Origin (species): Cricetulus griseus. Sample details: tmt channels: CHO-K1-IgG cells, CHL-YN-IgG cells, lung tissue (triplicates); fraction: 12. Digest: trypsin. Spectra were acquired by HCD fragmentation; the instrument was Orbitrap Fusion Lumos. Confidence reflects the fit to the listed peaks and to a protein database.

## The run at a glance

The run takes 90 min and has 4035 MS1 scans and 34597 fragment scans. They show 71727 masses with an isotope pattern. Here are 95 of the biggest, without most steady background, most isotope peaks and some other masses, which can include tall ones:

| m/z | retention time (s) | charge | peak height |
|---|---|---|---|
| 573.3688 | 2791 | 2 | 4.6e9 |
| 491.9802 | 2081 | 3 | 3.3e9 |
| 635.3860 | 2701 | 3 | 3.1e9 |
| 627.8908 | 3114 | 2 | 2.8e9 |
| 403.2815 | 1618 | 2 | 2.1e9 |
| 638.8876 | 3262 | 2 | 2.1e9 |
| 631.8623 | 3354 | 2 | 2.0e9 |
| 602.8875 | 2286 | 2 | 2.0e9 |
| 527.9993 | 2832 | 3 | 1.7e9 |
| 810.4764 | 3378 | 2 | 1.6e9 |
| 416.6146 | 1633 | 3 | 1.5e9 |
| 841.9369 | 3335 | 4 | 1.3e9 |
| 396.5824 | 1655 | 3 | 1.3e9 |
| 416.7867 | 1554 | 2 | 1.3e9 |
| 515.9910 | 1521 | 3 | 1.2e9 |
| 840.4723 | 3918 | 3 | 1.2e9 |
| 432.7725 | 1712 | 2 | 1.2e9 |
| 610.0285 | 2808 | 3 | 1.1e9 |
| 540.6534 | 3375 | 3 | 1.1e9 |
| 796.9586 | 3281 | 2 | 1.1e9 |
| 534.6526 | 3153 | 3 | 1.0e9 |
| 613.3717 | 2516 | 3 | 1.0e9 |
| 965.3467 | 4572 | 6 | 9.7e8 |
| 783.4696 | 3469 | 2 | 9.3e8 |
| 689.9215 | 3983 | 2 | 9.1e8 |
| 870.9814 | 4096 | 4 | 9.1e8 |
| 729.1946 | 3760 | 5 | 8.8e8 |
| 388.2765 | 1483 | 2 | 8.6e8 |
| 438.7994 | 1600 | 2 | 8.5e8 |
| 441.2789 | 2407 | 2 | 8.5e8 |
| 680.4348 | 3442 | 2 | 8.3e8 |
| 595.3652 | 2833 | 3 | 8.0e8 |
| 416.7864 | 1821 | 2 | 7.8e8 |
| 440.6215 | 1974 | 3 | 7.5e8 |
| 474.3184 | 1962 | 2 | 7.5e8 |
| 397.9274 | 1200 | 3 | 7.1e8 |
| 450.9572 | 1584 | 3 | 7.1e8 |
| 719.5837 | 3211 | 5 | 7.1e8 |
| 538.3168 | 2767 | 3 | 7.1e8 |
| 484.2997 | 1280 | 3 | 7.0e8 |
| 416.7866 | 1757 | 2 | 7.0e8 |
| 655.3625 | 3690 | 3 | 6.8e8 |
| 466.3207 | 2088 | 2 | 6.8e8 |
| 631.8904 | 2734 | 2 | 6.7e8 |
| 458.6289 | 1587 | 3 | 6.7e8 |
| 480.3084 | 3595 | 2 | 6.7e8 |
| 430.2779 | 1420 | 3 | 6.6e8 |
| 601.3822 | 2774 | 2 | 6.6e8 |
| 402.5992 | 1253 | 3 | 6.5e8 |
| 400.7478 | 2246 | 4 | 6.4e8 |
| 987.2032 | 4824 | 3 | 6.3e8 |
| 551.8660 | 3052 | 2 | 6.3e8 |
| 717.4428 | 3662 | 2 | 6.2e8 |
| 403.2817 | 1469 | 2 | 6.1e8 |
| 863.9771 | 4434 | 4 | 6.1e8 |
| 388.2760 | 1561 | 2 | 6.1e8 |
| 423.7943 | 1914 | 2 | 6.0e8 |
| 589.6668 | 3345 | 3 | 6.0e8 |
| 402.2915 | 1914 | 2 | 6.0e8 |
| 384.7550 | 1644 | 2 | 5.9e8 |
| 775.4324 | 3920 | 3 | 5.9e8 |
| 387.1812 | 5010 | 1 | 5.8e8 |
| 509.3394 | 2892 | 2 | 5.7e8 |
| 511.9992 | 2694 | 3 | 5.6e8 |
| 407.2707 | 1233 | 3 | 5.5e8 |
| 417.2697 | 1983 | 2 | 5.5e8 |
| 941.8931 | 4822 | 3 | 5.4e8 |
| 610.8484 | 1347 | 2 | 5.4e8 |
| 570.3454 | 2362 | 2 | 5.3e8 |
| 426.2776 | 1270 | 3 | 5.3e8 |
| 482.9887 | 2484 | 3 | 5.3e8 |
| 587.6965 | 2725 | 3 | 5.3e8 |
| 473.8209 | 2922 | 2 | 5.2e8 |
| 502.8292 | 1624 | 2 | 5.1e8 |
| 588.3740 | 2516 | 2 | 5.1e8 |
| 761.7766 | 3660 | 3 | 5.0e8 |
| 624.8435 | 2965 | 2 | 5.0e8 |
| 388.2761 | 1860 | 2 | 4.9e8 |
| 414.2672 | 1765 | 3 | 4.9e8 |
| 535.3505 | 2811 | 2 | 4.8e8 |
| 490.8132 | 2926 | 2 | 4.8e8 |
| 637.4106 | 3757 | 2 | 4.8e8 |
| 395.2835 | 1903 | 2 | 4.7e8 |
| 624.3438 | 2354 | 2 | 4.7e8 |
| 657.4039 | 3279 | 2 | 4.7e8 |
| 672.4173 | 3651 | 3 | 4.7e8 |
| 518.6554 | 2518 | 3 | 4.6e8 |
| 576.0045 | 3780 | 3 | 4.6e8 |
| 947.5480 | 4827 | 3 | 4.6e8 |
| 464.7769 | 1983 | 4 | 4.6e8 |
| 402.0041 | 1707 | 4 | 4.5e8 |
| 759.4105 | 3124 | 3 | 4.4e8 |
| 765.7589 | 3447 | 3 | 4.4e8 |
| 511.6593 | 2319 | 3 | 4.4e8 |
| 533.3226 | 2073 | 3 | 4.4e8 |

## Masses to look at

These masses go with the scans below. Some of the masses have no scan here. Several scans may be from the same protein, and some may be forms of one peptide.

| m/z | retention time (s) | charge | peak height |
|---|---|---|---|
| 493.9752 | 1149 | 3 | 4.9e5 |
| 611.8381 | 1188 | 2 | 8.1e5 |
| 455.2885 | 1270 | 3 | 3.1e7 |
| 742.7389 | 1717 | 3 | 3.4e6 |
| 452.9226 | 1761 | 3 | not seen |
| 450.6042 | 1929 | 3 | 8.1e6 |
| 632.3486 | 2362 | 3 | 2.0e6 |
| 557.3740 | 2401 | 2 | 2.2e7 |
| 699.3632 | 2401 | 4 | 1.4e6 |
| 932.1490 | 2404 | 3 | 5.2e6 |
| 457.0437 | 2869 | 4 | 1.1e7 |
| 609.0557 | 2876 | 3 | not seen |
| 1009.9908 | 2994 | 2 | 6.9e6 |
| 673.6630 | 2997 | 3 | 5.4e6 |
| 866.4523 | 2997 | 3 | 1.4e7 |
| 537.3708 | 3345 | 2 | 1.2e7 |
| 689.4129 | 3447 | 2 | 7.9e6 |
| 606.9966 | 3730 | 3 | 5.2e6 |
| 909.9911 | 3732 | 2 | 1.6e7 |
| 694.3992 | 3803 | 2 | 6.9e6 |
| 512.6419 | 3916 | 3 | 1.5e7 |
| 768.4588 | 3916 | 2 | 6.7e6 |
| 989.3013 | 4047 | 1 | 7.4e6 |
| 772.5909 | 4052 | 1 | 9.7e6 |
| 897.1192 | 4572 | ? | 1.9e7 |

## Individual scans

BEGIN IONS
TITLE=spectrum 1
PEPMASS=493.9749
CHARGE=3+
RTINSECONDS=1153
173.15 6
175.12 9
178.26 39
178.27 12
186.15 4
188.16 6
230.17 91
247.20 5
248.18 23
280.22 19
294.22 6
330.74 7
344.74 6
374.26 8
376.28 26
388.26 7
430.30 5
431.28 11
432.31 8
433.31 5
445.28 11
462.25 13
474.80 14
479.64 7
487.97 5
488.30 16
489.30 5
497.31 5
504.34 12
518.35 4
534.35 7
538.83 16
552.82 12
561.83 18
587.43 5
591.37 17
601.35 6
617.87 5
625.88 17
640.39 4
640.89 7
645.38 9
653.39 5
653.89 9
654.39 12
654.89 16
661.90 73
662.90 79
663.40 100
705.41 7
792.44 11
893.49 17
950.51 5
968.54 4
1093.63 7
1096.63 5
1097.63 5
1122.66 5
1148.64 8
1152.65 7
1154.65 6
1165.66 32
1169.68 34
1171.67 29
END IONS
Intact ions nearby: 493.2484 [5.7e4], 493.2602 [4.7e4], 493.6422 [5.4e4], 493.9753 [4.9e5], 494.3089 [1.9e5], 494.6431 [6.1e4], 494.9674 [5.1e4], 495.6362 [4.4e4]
Annotation: cleaved tag at 230.17 | b1²⁺ at 294.22 | b2²⁺ at 344.74 | y1 at 376.28 | b3²⁺ at 388.26 | b4²⁺ at 445.28 | parent-H2O³⁺ at 487.97 | parent-NH3³⁺ at 488.30 | y2 at 504.34 | b6²⁺ at 552.82 | b1 at 587.43 | y3 at 591.37 | y4 at 705.41 | y5 at 792.44 | y6 at 893.49
First choice: (tmt)-K(tmt)TSNSQK(tmt) (confidence 99%)

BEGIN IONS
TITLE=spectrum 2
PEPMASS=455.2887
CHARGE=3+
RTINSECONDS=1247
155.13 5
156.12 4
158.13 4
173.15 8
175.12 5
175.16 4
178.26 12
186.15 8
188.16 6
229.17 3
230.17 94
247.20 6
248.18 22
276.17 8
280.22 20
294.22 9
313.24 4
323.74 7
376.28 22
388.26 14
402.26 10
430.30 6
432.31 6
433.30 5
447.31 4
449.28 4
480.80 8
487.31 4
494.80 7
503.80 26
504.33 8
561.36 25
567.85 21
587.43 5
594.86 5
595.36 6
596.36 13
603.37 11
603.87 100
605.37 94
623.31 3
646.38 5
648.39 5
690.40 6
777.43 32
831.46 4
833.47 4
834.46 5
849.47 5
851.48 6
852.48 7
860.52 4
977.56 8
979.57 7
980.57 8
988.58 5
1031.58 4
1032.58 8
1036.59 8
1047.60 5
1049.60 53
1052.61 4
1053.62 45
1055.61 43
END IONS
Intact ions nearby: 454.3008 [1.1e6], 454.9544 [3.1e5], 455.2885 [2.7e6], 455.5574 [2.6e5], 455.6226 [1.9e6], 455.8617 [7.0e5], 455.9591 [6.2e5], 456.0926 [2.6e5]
Annotation: cleaved tag at 230.17 | b1²⁺ at 294.22 | y1 at 376.28 | y2 at 447.31 | parent-H2O³⁺ at 449.28 | y3-NH3 at 487.31 | b6²⁺ at 494.80 | y3 at 504.33 | b1 at 587.43 | y6 at 777.43 | b4 at 860.52 | b6 at 988.58
First choice: (tmt)-K(tmt)TGDGAK(tmt) (confidence 80%); or (tmt)-K(tmt)TDGGAK(tmt) (confidence 5%)
These differ by one swap of neighbours.

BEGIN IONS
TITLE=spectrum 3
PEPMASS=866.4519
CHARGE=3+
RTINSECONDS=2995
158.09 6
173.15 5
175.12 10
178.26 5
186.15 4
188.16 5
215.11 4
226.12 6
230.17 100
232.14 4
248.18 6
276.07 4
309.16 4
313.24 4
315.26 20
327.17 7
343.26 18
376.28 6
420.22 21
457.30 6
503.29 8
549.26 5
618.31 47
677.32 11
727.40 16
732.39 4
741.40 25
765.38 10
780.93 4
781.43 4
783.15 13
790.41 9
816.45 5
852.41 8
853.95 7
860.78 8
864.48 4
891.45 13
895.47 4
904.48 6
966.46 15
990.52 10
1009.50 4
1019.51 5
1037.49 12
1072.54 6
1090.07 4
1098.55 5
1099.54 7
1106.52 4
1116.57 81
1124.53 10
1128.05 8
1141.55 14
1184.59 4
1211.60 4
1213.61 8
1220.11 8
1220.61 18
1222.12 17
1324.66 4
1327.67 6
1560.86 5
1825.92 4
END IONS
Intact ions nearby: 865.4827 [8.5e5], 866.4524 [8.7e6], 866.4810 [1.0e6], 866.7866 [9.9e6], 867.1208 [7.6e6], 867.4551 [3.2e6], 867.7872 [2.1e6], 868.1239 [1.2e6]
Annotation: y1-NH3 at 158.09 | y1 at 175.12 | y2-NH3 at 215.11 | int PQ at 226.12 | cleaved tag at 230.17 | y2 at 232.14 | int C(cam)D at 276.07 | int PQT-H2O at 309.16 | a1 at 315.26 | int PQT at 327.17 | b1 at 343.26 | y4 at 420.22 | b2 at 503.29 | y5 at 549.26 | b3 at 618.31 | y6 at 677.32 | b9-H2O²⁺ at 732.39 | b9²⁺ at 741.40 | b4 at 765.38 | y12²⁺ at 780.93 | y12²⁺ iso1 at 781.43 | y7 at 790.41 | y13²⁺ at 816.45 | b5 at 852.41 | b11²⁺ at 853.95 | parent-NH3³⁺ at 860.78 | y8 at 891.45 | b12-H2O²⁺ at 895.47 | b12²⁺ at 904.48 | b6 at 966.46 | y16²⁺ at 990.52 | a7 at 1009.50 | y9 at 1019.51 | b7 at 1037.49 | y10-H2O at 1098.55 | y10-NH3 at 1099.54 | b8-H2O at 1106.52 | y10 at 1116.57 | b8 at 1124.53 | y18²⁺ at 1128.05 | y12 at 1560.86
First choice: (tmt)-IC(cam)DFSNASK(tmt)PQTIQESTGR (confidence 99%)

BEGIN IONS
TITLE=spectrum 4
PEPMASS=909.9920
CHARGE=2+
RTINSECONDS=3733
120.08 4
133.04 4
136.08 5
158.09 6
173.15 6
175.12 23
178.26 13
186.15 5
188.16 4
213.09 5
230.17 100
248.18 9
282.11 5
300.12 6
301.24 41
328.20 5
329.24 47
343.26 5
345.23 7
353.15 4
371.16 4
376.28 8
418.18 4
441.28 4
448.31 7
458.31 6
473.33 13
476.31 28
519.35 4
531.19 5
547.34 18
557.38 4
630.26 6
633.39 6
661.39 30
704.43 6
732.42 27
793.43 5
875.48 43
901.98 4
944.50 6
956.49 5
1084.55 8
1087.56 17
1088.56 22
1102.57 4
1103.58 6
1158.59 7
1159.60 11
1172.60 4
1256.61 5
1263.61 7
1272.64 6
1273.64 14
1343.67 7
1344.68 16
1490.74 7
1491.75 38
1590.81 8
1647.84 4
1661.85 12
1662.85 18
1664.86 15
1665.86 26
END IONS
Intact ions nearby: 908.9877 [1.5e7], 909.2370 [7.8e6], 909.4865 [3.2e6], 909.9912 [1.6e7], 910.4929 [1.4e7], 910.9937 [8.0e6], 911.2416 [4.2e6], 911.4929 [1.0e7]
Annotation: Imm-F at 120.08 | Imm-C(cam) at 133.04 | y1-NH3 at 158.09 | y1 at 175.12 | int PD at 213.09 | cleaved tag at 230.17 | int PDS-H2O at 282.11 | int PDS at 300.12 | a1 at 301.24 | y3-NH3 at 328.20 | b1 at 329.24 | y3 at 345.23 | int APDS at 371.16 | int SAC(cam)V at 418.18 | y4-NH3 at 441.28 | a2 at 448.31 | y4 at 458.31 | b2 at 476.31 | a3 at 519.35 | int PDSAC(cam) at 531.19 | b3 at 547.34 | y5 at 557.38 | int PDSAC(cam)V at 630.26 | a4 at 633.39 | b4 at 661.39 | a5 at 704.43 | b5 at 732.42 | y8 at 875.48 | b7 at 944.50 | y10 at 1087.56 | y10 iso1 at 1088.56 | b9 at 1102.57 | y11 at 1158.59 | y11 iso1 at 1159.60 | y12 at 1272.64 | y13 at 1343.67 | y14 at 1490.74
First choice: (tmt)-VFANAPDSAC(cam)VIGLR (confidence 99%)

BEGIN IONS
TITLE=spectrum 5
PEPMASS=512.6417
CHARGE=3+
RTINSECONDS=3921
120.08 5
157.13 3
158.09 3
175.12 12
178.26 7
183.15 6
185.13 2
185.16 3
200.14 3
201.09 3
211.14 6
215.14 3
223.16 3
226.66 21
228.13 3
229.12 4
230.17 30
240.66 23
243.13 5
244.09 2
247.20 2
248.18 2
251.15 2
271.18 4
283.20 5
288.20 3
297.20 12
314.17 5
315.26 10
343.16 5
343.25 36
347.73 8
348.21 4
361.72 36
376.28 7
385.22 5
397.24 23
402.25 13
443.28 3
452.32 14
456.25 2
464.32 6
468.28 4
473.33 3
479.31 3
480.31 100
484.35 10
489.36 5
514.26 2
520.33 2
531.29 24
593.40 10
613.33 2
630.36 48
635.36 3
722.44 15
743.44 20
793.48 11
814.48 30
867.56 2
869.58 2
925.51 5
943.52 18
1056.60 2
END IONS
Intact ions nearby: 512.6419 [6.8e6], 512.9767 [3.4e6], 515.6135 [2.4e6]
Annotation: int AI-CO at 157.13 | y1-NH3 at 158.09 | y1 at 175.12 | int AI at 185.13 | int NL-CO at 200.14 | int EA at 201.09 | int LE-CO at 215.14 | int HL-CO at 223.16 | int NL at 228.13 | int VE at 229.12 | cleaved tag at 230.17 | b2²⁺ at 240.66 | int LE at 243.13 | int EN at 244.09 | int HL at 251.15 | y2-NH3 at 271.18 | y2 at 288.20 | b3²⁺ at 297.20 | int LEA at 314.17 | a1 at 315.26 | int VEN at 343.16 | b1 at 343.25 | b4²⁺ at 361.72 | y3-NH3 at 385.22 | b5²⁺ at 397.24 | y3 at 402.25 | a2 at 452.32 | int IVEN at 456.25 | b2 at 480.31 | y4-NH3 at 514.26 | y4 at 531.29 | b3 at 593.40 | y5-NH3 at 613.33 | y5 at 630.36 | b4 at 722.44 | y6 at 743.44 | b5 at 793.48 | y7 at 814.48 | y8-H2O at 925.51 | y8 at 943.52 | y9 at 1056.60
First choice: (tmt)-LHLEAIVENLR (confidence 99%)

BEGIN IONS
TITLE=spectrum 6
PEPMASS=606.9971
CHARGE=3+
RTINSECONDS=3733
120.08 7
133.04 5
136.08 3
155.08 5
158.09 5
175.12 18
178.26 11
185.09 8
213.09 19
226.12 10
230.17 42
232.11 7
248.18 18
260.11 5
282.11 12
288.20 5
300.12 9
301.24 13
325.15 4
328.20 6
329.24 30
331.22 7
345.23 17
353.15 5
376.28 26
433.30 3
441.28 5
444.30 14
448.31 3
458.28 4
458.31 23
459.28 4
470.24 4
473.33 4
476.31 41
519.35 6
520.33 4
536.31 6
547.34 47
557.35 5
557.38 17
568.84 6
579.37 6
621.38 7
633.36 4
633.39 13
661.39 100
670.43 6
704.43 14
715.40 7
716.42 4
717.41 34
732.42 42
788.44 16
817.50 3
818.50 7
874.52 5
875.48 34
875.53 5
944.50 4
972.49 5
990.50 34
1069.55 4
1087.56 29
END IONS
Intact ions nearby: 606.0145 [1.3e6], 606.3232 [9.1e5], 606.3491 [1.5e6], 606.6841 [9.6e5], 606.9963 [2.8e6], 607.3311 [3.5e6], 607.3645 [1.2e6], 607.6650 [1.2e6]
Same neutral mass as scan 4, at another charge and at about the same time. The peaks in common include scan 4's b5, b7, y1, y3, y4, y5, y8 and y10.
Annotation: Imm-F at 120.08 | Imm-C(cam) at 133.04 | y1-NH3 at 158.09 | y1 at 175.12 | int PD-CO at 185.09 | int PD at 213.09 | cleaved tag at 230.17 | int C(cam)V-CO at 232.11 | int C(cam)V at 260.11 | int PDS-H2O at 282.11 | y2 at 288.20 | int PDS at 300.12 | a1 at 301.24 | y3-NH3 at 328.20 | b1 at 329.24 | y3 at 345.23 | y4-NH3 at 441.28 | a2 at 448.31 | y4 at 458.31 | b2 at 476.31 | a3 at 519.35 | b3 at 547.34 | y5 at 557.38 | a4 at 633.39 | b4 at 661.39 | a5 at 704.43 | b5-NH3 at 715.40 | y6 at 717.41 | b5 at 732.42 | y7 at 788.44 | y8 at 875.48 | b7 at 944.50 | y9-H2O at 972.49 | y9 at 990.50 | y10-H2O at 1069.55 | y10 at 1087.56
First choice: (tmt)-VFANAPDSAC(cam)VIGLR (confidence 99%)

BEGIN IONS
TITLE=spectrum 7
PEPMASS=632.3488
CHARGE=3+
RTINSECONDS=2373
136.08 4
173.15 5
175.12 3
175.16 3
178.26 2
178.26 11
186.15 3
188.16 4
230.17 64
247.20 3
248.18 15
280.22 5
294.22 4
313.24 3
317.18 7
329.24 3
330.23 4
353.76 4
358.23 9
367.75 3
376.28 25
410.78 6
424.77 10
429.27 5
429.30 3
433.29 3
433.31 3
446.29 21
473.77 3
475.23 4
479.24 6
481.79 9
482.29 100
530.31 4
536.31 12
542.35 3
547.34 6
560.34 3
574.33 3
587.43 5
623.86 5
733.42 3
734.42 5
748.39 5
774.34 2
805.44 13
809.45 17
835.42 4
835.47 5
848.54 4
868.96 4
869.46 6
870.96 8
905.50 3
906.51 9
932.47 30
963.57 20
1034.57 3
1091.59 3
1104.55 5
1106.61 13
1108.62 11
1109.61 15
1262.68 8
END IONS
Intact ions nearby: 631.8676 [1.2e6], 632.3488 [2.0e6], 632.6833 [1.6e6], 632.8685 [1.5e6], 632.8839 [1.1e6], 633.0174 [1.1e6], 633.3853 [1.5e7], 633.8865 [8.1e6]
Annotation: cleaved tag at 230.17 | b1²⁺ at 294.22 | y3²⁺ at 317.18 | b2²⁺ at 367.75 | y1 at 376.28 | b3²⁺ at 424.77 | b4-NH3²⁺ at 473.77 | b4²⁺ at 482.29 | y2 at 536.31 | b6²⁺ at 574.33 | b1 at 587.43 | y4 at 748.39 | y5 at 835.42 | b3 at 848.54 | y6 at 932.47 | b4 at 963.57 | b7 at 1262.68
First choice: (tmt)-K(tmt)FNDPSDPC(cam)K(tmt) (confidence 99%)
Apparently also in the isolation window: (tmt)-QATWGNK(tmt) (2+), giving b2 at 429.27 | b3 at 530.31 | y3 at 547.34 | y4 at 733.42 | y6 at 905.50

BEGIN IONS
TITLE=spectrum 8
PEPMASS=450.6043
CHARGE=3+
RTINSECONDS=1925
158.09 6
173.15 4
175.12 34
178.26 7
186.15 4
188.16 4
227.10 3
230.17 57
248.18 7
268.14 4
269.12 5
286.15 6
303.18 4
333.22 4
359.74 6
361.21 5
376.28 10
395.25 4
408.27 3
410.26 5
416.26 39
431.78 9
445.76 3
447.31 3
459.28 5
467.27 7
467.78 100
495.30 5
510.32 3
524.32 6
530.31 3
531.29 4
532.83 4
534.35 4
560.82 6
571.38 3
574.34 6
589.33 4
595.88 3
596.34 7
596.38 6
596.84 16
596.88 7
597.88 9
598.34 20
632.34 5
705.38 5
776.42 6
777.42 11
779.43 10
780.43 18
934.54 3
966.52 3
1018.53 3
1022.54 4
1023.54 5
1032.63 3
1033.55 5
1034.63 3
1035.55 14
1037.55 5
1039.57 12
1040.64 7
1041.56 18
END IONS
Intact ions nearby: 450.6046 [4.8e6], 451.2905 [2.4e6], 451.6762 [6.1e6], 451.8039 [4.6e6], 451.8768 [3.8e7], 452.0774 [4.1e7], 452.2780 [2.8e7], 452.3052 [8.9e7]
Annotation: y1-NH3 at 158.09 | y1 at 175.12 | cleaved tag at 230.17 | y2-NH3 at 286.15 | y2 at 303.18 | a1 at 333.22 | b2²⁺ at 359.74 | b1 at 361.21 | b3²⁺ at 410.26 | y3 at 416.26 | b4²⁺ at 467.78 | y6²⁺ at 495.30 | b5²⁺ at 524.32 | y4 at 531.29 | int K(tmt)TD at 574.34 | y5 at 632.34 | b4 at 934.54
First choice: (tmt)-MK(tmt)TDIQR (confidence 99%)

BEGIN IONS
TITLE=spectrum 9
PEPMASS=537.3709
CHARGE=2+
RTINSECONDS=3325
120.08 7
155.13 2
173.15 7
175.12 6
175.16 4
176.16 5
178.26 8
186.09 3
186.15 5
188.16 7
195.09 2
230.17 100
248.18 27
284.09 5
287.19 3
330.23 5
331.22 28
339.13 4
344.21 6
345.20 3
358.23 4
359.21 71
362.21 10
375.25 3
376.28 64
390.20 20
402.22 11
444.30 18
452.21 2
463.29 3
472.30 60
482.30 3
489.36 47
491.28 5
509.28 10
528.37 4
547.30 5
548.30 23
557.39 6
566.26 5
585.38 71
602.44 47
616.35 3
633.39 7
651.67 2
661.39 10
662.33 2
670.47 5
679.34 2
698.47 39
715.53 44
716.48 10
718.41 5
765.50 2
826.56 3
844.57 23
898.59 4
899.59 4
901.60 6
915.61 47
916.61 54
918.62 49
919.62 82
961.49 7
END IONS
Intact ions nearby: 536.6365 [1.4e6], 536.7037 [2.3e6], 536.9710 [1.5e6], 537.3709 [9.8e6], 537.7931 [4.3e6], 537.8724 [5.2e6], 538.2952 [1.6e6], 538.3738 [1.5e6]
Annotation: none
First choice: unidentified

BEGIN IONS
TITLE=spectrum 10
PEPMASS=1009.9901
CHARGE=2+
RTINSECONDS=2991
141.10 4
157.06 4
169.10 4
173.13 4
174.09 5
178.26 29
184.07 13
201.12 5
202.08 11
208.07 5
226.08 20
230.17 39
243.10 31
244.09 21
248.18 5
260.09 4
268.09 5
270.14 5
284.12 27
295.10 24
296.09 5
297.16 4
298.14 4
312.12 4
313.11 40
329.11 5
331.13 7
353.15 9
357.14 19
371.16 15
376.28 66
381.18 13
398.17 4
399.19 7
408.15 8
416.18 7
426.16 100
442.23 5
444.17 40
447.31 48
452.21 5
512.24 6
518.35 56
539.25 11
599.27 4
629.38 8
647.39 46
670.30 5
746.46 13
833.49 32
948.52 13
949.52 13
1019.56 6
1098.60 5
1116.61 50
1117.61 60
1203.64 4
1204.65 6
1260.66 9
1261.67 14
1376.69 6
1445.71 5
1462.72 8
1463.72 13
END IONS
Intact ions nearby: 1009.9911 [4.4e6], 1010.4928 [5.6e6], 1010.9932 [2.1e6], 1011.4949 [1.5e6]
Annotation: int PA-CO at 141.10 | int PA at 169.10 | int SL-CO at 173.13 | int NS-CO at 174.09 | int NS-H2O at 184.07 | int SL at 201.12 | int NS at 202.08 | int EN-H2O at 226.08 | cleaved tag at 230.17 | b2 at 243.10 | int EN at 244.09 | int SDG at 260.09 | int PAD at 284.12 | int ENS-H2O at 313.11 | int ENS at 331.13 | b3 at 357.14 | int SPAD at 371.16 | y1 at 376.28 | a4 at 416.18 | b4-H2O at 426.16 | b4 at 444.17 | y2 at 447.31 | y3 at 518.35 | b5-H2O at 539.25 | int PADSVE at 599.27 | y4-H2O at 629.38 | y4 at 647.39 | y5 at 746.46 | y6 at 833.49 | y7 at 948.52 | y7 iso1 at 949.52 | y8 at 1019.56 | y9-H2O at 1098.60 | y9 at 1116.61 | y9 iso1 at 1117.61 | y10 at 1203.64 | y10 iso1 at 1204.65 | y11 at 1260.66 | y11 iso1 at 1261.67 | y13 at 1462.72 | y13 iso1 at 1463.72
First choice: (ac)-AENSLSDGSPADSVEAAK(tmt) (confidence 99%)

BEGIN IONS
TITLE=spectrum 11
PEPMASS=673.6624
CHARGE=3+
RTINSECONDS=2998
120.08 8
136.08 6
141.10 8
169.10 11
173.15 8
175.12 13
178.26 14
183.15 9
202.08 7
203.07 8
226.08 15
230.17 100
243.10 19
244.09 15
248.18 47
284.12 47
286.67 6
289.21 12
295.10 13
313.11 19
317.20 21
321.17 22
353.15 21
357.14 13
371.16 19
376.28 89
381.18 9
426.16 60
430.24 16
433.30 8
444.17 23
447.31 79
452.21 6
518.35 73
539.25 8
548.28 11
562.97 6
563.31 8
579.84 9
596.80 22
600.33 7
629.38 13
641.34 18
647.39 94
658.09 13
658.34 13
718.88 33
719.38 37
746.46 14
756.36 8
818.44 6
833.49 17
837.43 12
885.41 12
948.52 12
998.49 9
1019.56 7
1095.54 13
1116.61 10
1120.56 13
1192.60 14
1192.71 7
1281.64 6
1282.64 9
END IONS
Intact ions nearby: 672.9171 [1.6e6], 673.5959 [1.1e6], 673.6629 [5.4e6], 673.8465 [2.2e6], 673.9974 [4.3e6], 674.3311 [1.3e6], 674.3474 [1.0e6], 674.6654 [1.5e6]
The same neutral mass as scan 10, in a different charge state and at about the same time. Shared peaks include that scan's y2, y3, y4, y5, y6, y7, y8 and y9.
Annotation: int PA-CO at 141.10 | int PA at 169.10 | int NS at 202.08 | int SD at 203.07 | int EN-H2O at 226.08 | cleaved tag at 230.17 | b2 at 243.10 | int EN at 244.09 | int PAD at 284.12 | b3 at 357.14 | int SPAD at 371.16 | y1 at 376.28 | b4-H2O at 426.16 | b4 at 444.17 | y2 at 447.31 | y3 at 518.35 | b5-H2O at 539.25 | y4-H2O at 629.38 | y4 at 647.39 | y5 at 746.46 | y6 at 833.49 | y7 at 948.52 | y8 at 1019.56 | y9 at 1116.61
First choice: (ac)-AENSLSDGSPADSVEAAK(tmt) (confidence 99%)

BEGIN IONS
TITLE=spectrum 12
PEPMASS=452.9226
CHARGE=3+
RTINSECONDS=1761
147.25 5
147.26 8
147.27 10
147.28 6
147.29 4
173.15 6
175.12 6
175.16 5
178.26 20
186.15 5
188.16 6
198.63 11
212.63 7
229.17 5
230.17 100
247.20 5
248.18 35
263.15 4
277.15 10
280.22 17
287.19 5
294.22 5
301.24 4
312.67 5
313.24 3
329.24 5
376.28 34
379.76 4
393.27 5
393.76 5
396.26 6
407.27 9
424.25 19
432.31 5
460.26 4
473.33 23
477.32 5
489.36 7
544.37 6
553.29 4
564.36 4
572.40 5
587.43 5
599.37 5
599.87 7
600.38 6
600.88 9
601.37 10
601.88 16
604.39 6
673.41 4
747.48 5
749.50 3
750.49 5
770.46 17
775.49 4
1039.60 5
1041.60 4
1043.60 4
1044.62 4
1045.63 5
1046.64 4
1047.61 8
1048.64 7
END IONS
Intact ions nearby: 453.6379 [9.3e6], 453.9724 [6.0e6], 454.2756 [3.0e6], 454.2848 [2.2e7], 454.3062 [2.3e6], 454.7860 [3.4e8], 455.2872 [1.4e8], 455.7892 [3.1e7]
Annotation: b2²⁺ at 212.63 | cleaved tag at 230.17 | b3²⁺ at 277.15 | b1 at 287.19 | b4²⁺ at 312.67 | y1 at 376.28 | a2 at 396.26 | b2 at 424.25 | y2 at 489.36 | b3 at 553.29 | y3 at 604.39
First choice: (tmt)-GHEAEDLK(tmt) (confidence 99%)

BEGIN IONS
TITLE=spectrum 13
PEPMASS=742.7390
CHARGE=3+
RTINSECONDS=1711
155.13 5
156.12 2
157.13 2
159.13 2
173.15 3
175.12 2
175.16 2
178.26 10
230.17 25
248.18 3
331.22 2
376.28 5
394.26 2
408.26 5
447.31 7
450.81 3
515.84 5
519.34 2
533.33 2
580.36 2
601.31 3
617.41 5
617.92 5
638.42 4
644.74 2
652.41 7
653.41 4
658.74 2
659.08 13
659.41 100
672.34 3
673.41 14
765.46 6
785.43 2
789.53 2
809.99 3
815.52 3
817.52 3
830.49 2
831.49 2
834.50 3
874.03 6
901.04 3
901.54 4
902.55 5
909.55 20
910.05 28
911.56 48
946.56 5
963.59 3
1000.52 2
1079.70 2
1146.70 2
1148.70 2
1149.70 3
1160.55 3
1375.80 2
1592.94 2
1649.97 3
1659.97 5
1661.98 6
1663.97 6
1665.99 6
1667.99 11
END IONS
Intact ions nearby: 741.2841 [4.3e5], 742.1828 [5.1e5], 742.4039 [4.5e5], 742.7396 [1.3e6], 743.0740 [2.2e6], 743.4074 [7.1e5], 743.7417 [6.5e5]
Annotation: y1 at 175.12 | cleaved tag at 230.17 | b3²⁺ at 408.26 | b5²⁺ at 533.33 | y6 at 601.31 | y7 at 672.34 | y8 at 785.43 | b3 at 815.52 | y10 at 1000.52 | y11 at 1160.55
First choice: (tmt)-K(tmt)NNIHC(cam)NTIAPNAGSR picked at isotope +1 (confidence 90%)

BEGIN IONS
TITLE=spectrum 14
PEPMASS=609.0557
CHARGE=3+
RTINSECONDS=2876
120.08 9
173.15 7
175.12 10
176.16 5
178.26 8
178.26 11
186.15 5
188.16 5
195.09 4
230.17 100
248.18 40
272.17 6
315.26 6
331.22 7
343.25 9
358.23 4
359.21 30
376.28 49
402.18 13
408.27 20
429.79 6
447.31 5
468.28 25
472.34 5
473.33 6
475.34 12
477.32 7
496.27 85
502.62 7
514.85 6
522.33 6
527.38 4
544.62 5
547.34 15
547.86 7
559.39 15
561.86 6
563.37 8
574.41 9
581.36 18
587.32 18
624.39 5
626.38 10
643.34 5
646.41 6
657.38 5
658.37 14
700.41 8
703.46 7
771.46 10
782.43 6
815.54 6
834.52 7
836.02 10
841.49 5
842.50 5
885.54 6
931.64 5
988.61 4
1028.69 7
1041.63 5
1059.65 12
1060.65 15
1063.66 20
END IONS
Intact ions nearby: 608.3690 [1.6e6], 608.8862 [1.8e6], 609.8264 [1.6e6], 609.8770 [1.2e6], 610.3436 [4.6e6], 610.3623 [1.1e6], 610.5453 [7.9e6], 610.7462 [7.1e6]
Annotation: cleaved tag at 230.17 | a1 at 315.26 | b1 at 343.25 | y1 at 376.28 | b3²⁺ at 408.27 | y2 at 475.34 | b6²⁺ at 561.86 | y3 at 574.41 | b7²⁺ at 626.38 | y4 at 703.46 | b3 at 815.54
First choice: (tmt)-LK(tmt)DIGHEVVK(tmt) (confidence 99%)

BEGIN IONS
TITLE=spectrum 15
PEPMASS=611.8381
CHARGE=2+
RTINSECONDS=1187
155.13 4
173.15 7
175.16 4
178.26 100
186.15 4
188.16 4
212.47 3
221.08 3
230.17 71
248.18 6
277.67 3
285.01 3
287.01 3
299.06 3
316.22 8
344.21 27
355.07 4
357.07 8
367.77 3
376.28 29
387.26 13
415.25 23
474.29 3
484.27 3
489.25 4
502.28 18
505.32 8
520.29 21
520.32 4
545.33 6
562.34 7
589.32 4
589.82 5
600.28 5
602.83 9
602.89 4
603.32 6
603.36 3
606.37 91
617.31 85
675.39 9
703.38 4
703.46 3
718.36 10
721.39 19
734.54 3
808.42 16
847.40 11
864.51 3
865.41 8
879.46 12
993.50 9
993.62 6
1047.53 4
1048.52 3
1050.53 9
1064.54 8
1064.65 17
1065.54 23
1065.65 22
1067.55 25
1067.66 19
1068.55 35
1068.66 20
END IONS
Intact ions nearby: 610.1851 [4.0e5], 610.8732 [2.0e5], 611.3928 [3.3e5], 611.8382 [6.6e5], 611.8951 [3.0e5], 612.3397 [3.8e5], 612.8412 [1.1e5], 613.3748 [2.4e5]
Annotation: cleaved tag at 230.17 | a1 at 316.22 | b1 at 344.21 | y1 at 376.28 | a2 at 387.26 | b2 at 415.25 | a3 at 474.29 | b3-H2O at 484.27 | b3 at 502.28 | y2 at 505.32 | b4-NH3 at 600.28 | parent-H2O²⁺ at 602.83 | parent-NH3²⁺ at 603.32 | y3 at 606.37 | b4 at 617.31 | y4-H2O at 703.38 | b5 at 718.36 | y4 at 721.39 | y5 at 808.42 | b6 at 847.40 | y6 at 879.46
First choice: (tmt)-NASN(deam)TEK(tmt) (confidence 99%)

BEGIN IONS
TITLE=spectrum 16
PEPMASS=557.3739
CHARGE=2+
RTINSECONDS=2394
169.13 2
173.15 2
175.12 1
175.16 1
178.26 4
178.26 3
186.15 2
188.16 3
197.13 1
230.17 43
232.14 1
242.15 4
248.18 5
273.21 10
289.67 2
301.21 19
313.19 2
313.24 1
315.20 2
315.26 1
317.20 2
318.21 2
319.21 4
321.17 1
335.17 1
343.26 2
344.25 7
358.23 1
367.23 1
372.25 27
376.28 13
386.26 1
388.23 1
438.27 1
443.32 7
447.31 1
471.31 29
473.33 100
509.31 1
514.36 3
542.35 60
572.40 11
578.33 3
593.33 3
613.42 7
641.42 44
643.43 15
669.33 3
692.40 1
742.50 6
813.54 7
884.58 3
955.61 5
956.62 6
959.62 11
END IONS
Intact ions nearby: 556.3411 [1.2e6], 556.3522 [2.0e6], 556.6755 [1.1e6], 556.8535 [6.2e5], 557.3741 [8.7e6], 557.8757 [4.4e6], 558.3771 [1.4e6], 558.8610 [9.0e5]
Annotation: int VP-CO at 169.13 | int VP at 197.13 | cleaved tag at 230.17 | int AVA at 242.15 | a1 at 273.21 | b1 at 301.21 | a2 at 344.25 | int VAVP at 367.23 | b2 at 372.25 | y1 at 376.28 | a3 at 443.32 | b3 at 471.31 | y2 at 473.33 | a4 at 514.36 | b4 at 542.35 | y3 at 572.40 | a5 at 613.42 | b5 at 641.42 | y4 at 643.43 | y5 at 742.50 | y6 at 813.54
First choice: (tmt)-AAVAVPK(tmt) (confidence 99%)

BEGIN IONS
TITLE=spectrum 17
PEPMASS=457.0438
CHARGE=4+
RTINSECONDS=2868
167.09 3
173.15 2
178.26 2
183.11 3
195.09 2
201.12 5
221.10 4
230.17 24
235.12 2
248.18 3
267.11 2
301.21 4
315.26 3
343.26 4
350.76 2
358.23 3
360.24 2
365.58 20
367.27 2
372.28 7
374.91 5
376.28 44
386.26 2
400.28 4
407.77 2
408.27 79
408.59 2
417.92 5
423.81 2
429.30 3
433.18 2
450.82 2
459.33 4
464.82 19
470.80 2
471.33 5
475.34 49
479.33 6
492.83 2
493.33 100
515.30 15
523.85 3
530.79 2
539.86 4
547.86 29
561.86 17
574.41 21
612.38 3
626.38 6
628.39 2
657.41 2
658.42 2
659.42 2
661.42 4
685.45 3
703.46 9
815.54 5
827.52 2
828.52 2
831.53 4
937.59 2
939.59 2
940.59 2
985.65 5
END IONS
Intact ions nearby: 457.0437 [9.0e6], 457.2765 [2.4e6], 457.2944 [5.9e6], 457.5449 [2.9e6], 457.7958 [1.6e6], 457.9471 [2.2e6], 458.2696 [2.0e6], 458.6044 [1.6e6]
Same neutral mass as scan 14, in a different charge state and at about the same time. Shared peaks include that scan's b3, b3²⁺, b6²⁺, b7²⁺, y1, y2, y3 and y4.
Annotation: int GH-CO at 167.09 | int GH at 195.09 | cleaved tag at 230.17 | int HE at 267.11 | a1 at 315.26 | b1 at 343.26 | b2²⁺ at 350.76 | b6³⁺ at 374.91 | y1 at 376.28 | b3²⁺ at 408.27 | b7³⁺ at 417.92 | b4²⁺ at 464.82 | y2 at 475.34 | b5²⁺ at 493.33 | b6²⁺ at 561.86 | y3 at 574.41 | b7²⁺ at 626.38 | y4-H2O at 685.45 | y4 at 703.46 | b3 at 815.54 | b5 at 985.65
First choice: (tmt)-LK(tmt)DIGHEVVK(tmt) (confidence 99%)

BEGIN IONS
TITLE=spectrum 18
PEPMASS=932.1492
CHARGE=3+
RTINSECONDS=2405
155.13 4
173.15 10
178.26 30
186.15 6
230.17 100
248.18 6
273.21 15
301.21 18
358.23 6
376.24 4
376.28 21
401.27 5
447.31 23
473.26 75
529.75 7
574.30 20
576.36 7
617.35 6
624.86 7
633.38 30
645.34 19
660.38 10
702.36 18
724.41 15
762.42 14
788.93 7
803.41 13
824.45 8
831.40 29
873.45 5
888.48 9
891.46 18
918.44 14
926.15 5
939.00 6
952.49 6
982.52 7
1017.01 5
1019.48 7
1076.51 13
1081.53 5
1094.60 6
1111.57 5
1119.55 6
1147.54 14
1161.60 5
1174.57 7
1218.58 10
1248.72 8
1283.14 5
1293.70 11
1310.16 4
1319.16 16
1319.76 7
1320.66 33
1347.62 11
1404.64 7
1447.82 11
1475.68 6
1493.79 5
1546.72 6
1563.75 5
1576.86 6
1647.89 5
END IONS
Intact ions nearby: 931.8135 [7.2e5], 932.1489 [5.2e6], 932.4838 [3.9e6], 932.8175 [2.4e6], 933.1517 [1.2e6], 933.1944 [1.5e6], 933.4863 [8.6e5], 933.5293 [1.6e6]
Annotation: cleaved tag at 230.17 | a1 at 273.21 | b1 at 301.21 | b2 at 358.23 | y1 at 376.28 | y2 at 447.31 | b3 at 473.26 | b4 at 574.30 | y3 at 576.36 | a5 at 617.35 | y7²⁺ at 624.86 | y4 at 633.38 | b5 at 645.34 | y8²⁺ at 660.38 | b6 at 702.36 | y10²⁺ at 724.41 | y5 at 762.42 | y11²⁺ at 788.93 | a7 at 803.41 | y12²⁺ at 824.45 | b7 at 831.40 | y6-H2O at 873.45 | y14²⁺ at 888.48 | y6 at 891.46 | b8 at 918.44 | parent-H2O³⁺ at 926.15 | y15²⁺ at 939.00 | b17²⁺ at 952.49 | y16²⁺ at 982.52 | b18²⁺ at 1017.01 | b9 at 1019.48 | b10 at 1076.51 | b19²⁺ at 1081.53 | a11 at 1119.55 | b11 at 1147.54 | y20²⁺ at 1161.60 | b21²⁺ at 1174.57 | b12 at 1218.58 | y7 at 1248.72 | y8 at 1319.76 | b13 at 1347.62 | b14 at 1404.64 | y10 at 1447.82 | b15 at 1475.68 | b16 at 1546.72 | y11 at 1576.86 | y12 at 1647.89
First choice: (tmt)-AGDTAGESTGAAEGAAK(tmt)EEGEAK(tmt) (confidence 99%)

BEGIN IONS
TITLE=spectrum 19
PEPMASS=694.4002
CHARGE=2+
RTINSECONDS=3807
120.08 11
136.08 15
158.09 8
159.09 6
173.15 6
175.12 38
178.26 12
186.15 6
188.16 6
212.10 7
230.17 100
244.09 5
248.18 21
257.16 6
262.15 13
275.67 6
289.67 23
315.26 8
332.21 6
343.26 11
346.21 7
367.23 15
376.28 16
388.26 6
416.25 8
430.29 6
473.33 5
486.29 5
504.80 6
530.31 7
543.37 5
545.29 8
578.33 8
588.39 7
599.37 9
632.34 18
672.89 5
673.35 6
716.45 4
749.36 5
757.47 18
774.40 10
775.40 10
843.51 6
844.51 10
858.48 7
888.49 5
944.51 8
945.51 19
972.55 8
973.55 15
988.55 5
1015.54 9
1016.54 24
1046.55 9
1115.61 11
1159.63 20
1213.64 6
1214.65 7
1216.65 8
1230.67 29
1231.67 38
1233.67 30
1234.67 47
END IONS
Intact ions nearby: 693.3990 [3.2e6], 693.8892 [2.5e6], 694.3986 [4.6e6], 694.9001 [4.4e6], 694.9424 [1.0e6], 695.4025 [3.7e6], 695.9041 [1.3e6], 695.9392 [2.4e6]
Annotation: y1-NH3 at 158.09 | Imm-W at 159.09 | y1 at 175.12 | cleaved tag at 230.17 | y2-NH3 at 257.16 | a1 at 388.26 | b1 at 416.25 | b2 at 545.29 | b3 at 673.35 | b4 at 774.40 | y8 at 843.51 | b6 at 944.51 | y9 at 972.55 | b7 at 1015.54
First choice: (tmt)-WEQTLGAVVR (confidence 99%)

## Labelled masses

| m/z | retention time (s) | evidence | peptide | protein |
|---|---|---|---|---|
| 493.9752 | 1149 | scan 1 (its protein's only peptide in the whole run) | (tmt)-K(tmt)TSNSQK(tmt) | Pak1 (rests on one peptide) |
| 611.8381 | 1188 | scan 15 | (tmt)-NASN(deam)TEK(tmt) | Nap1l4 |
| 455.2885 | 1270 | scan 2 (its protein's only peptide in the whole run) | (tmt)-K(tmt)TGDGAK(tmt) (uncertain) | Bbs10, if the peptide is right (rests on one peptide) |
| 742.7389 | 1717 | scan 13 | (tmt)-K(tmt)NNIHC(cam)NTIAPNAGSR picked at isotope +1 | Peroxisomal multifunctional enzyme type 2 (A0A061IM51) |
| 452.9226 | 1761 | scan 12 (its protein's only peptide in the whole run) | (tmt)-GHEAEDLK(tmt) | Tipin (rests on one peptide) |
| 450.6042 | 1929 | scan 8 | (tmt)-MK(tmt)TDIQR | Pfkl |
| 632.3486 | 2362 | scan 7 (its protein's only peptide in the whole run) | (tmt)-K(tmt)FNDPSDPC(cam)K(tmt) | Supv3l1 (rests on one peptide) |
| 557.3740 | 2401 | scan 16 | (tmt)-AAVAVPK(tmt) | Peroxisomal multifunctional enzyme type 2 (A0A061IM51) |
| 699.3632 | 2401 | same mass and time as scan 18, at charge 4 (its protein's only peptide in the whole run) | (tmt)-AGDTAGESTGAAEGAAK(tmt)EEGEAK(tmt) | Brain abundant, membrane attached signal protein 1 (A0A8C2LTY0) (rests on one peptide) |
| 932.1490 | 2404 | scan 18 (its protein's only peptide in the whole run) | (tmt)-AGDTAGESTGAAEGAAK(tmt)EEGEAK(tmt) | Brain abundant, membrane attached signal protein 1 (A0A8C2LTY0) (rests on one peptide) |
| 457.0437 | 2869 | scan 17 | (tmt)-LK(tmt)DIGHEVVK(tmt) | Peroxisomal multifunctional enzyme type 2 (A0A061IM51) |
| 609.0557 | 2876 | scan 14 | (tmt)-LK(tmt)DIGHEVVK(tmt) | Peroxisomal multifunctional enzyme type 2 (A0A061IM51) |
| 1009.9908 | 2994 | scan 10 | (ac)-AENSLSDGSPADSVEAAK(tmt) | Nap1l4 |
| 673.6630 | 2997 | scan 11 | (ac)-AENSLSDGSPADSVEAAK(tmt) | Nap1l4 |
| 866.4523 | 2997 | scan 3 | (tmt)-IC(cam)DFSNASK(tmt)PQTIQESTGR | Peroxisomal multifunctional enzyme type 2 (A0A061IM51) |
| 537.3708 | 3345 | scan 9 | unknown | - |
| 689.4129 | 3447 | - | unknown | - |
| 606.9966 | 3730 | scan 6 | (tmt)-VFANAPDSAC(cam)VIGLR | Pfkl |
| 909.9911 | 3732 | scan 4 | (tmt)-VFANAPDSAC(cam)VIGLR | Pfkl |
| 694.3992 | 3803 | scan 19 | (tmt)-WEQTLGAVVR | Peroxisomal multifunctional enzyme type 2 (A0A061IM51) |
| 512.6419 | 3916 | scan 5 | (tmt)-LHLEAIVENLR | Pfkl |
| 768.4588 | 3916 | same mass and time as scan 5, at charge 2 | (tmt)-LHLEAIVENLR | Pfkl |
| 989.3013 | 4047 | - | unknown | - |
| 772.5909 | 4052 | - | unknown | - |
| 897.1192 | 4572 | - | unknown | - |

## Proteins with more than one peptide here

- Scans 3, 13, 14, 16, 17 and 19: 5 peptides of Peroxisomal multifunctional enzyme type 2 (H671_2g5588, A0A061IM51). These scans cover residues 184-199, 249-258, 276-294, 479-485 and 674-683 of its 775 residues.
- Scans 4, 5, 6 and 8: 3 peptides of ATP-dependent 6-phosphofructokinase (Pfkl, A0A8C2M7T8). These scans cover residues 475-485, 615-621 and 699-713 of its 780 residues.
- Scans 10, 11 and 15: 2 peptides of Nucleosome assembly protein 1-like 4 (Nap1l4, A0A8C2MEZ2). These scans cover residues 2-26 of its 386 residues.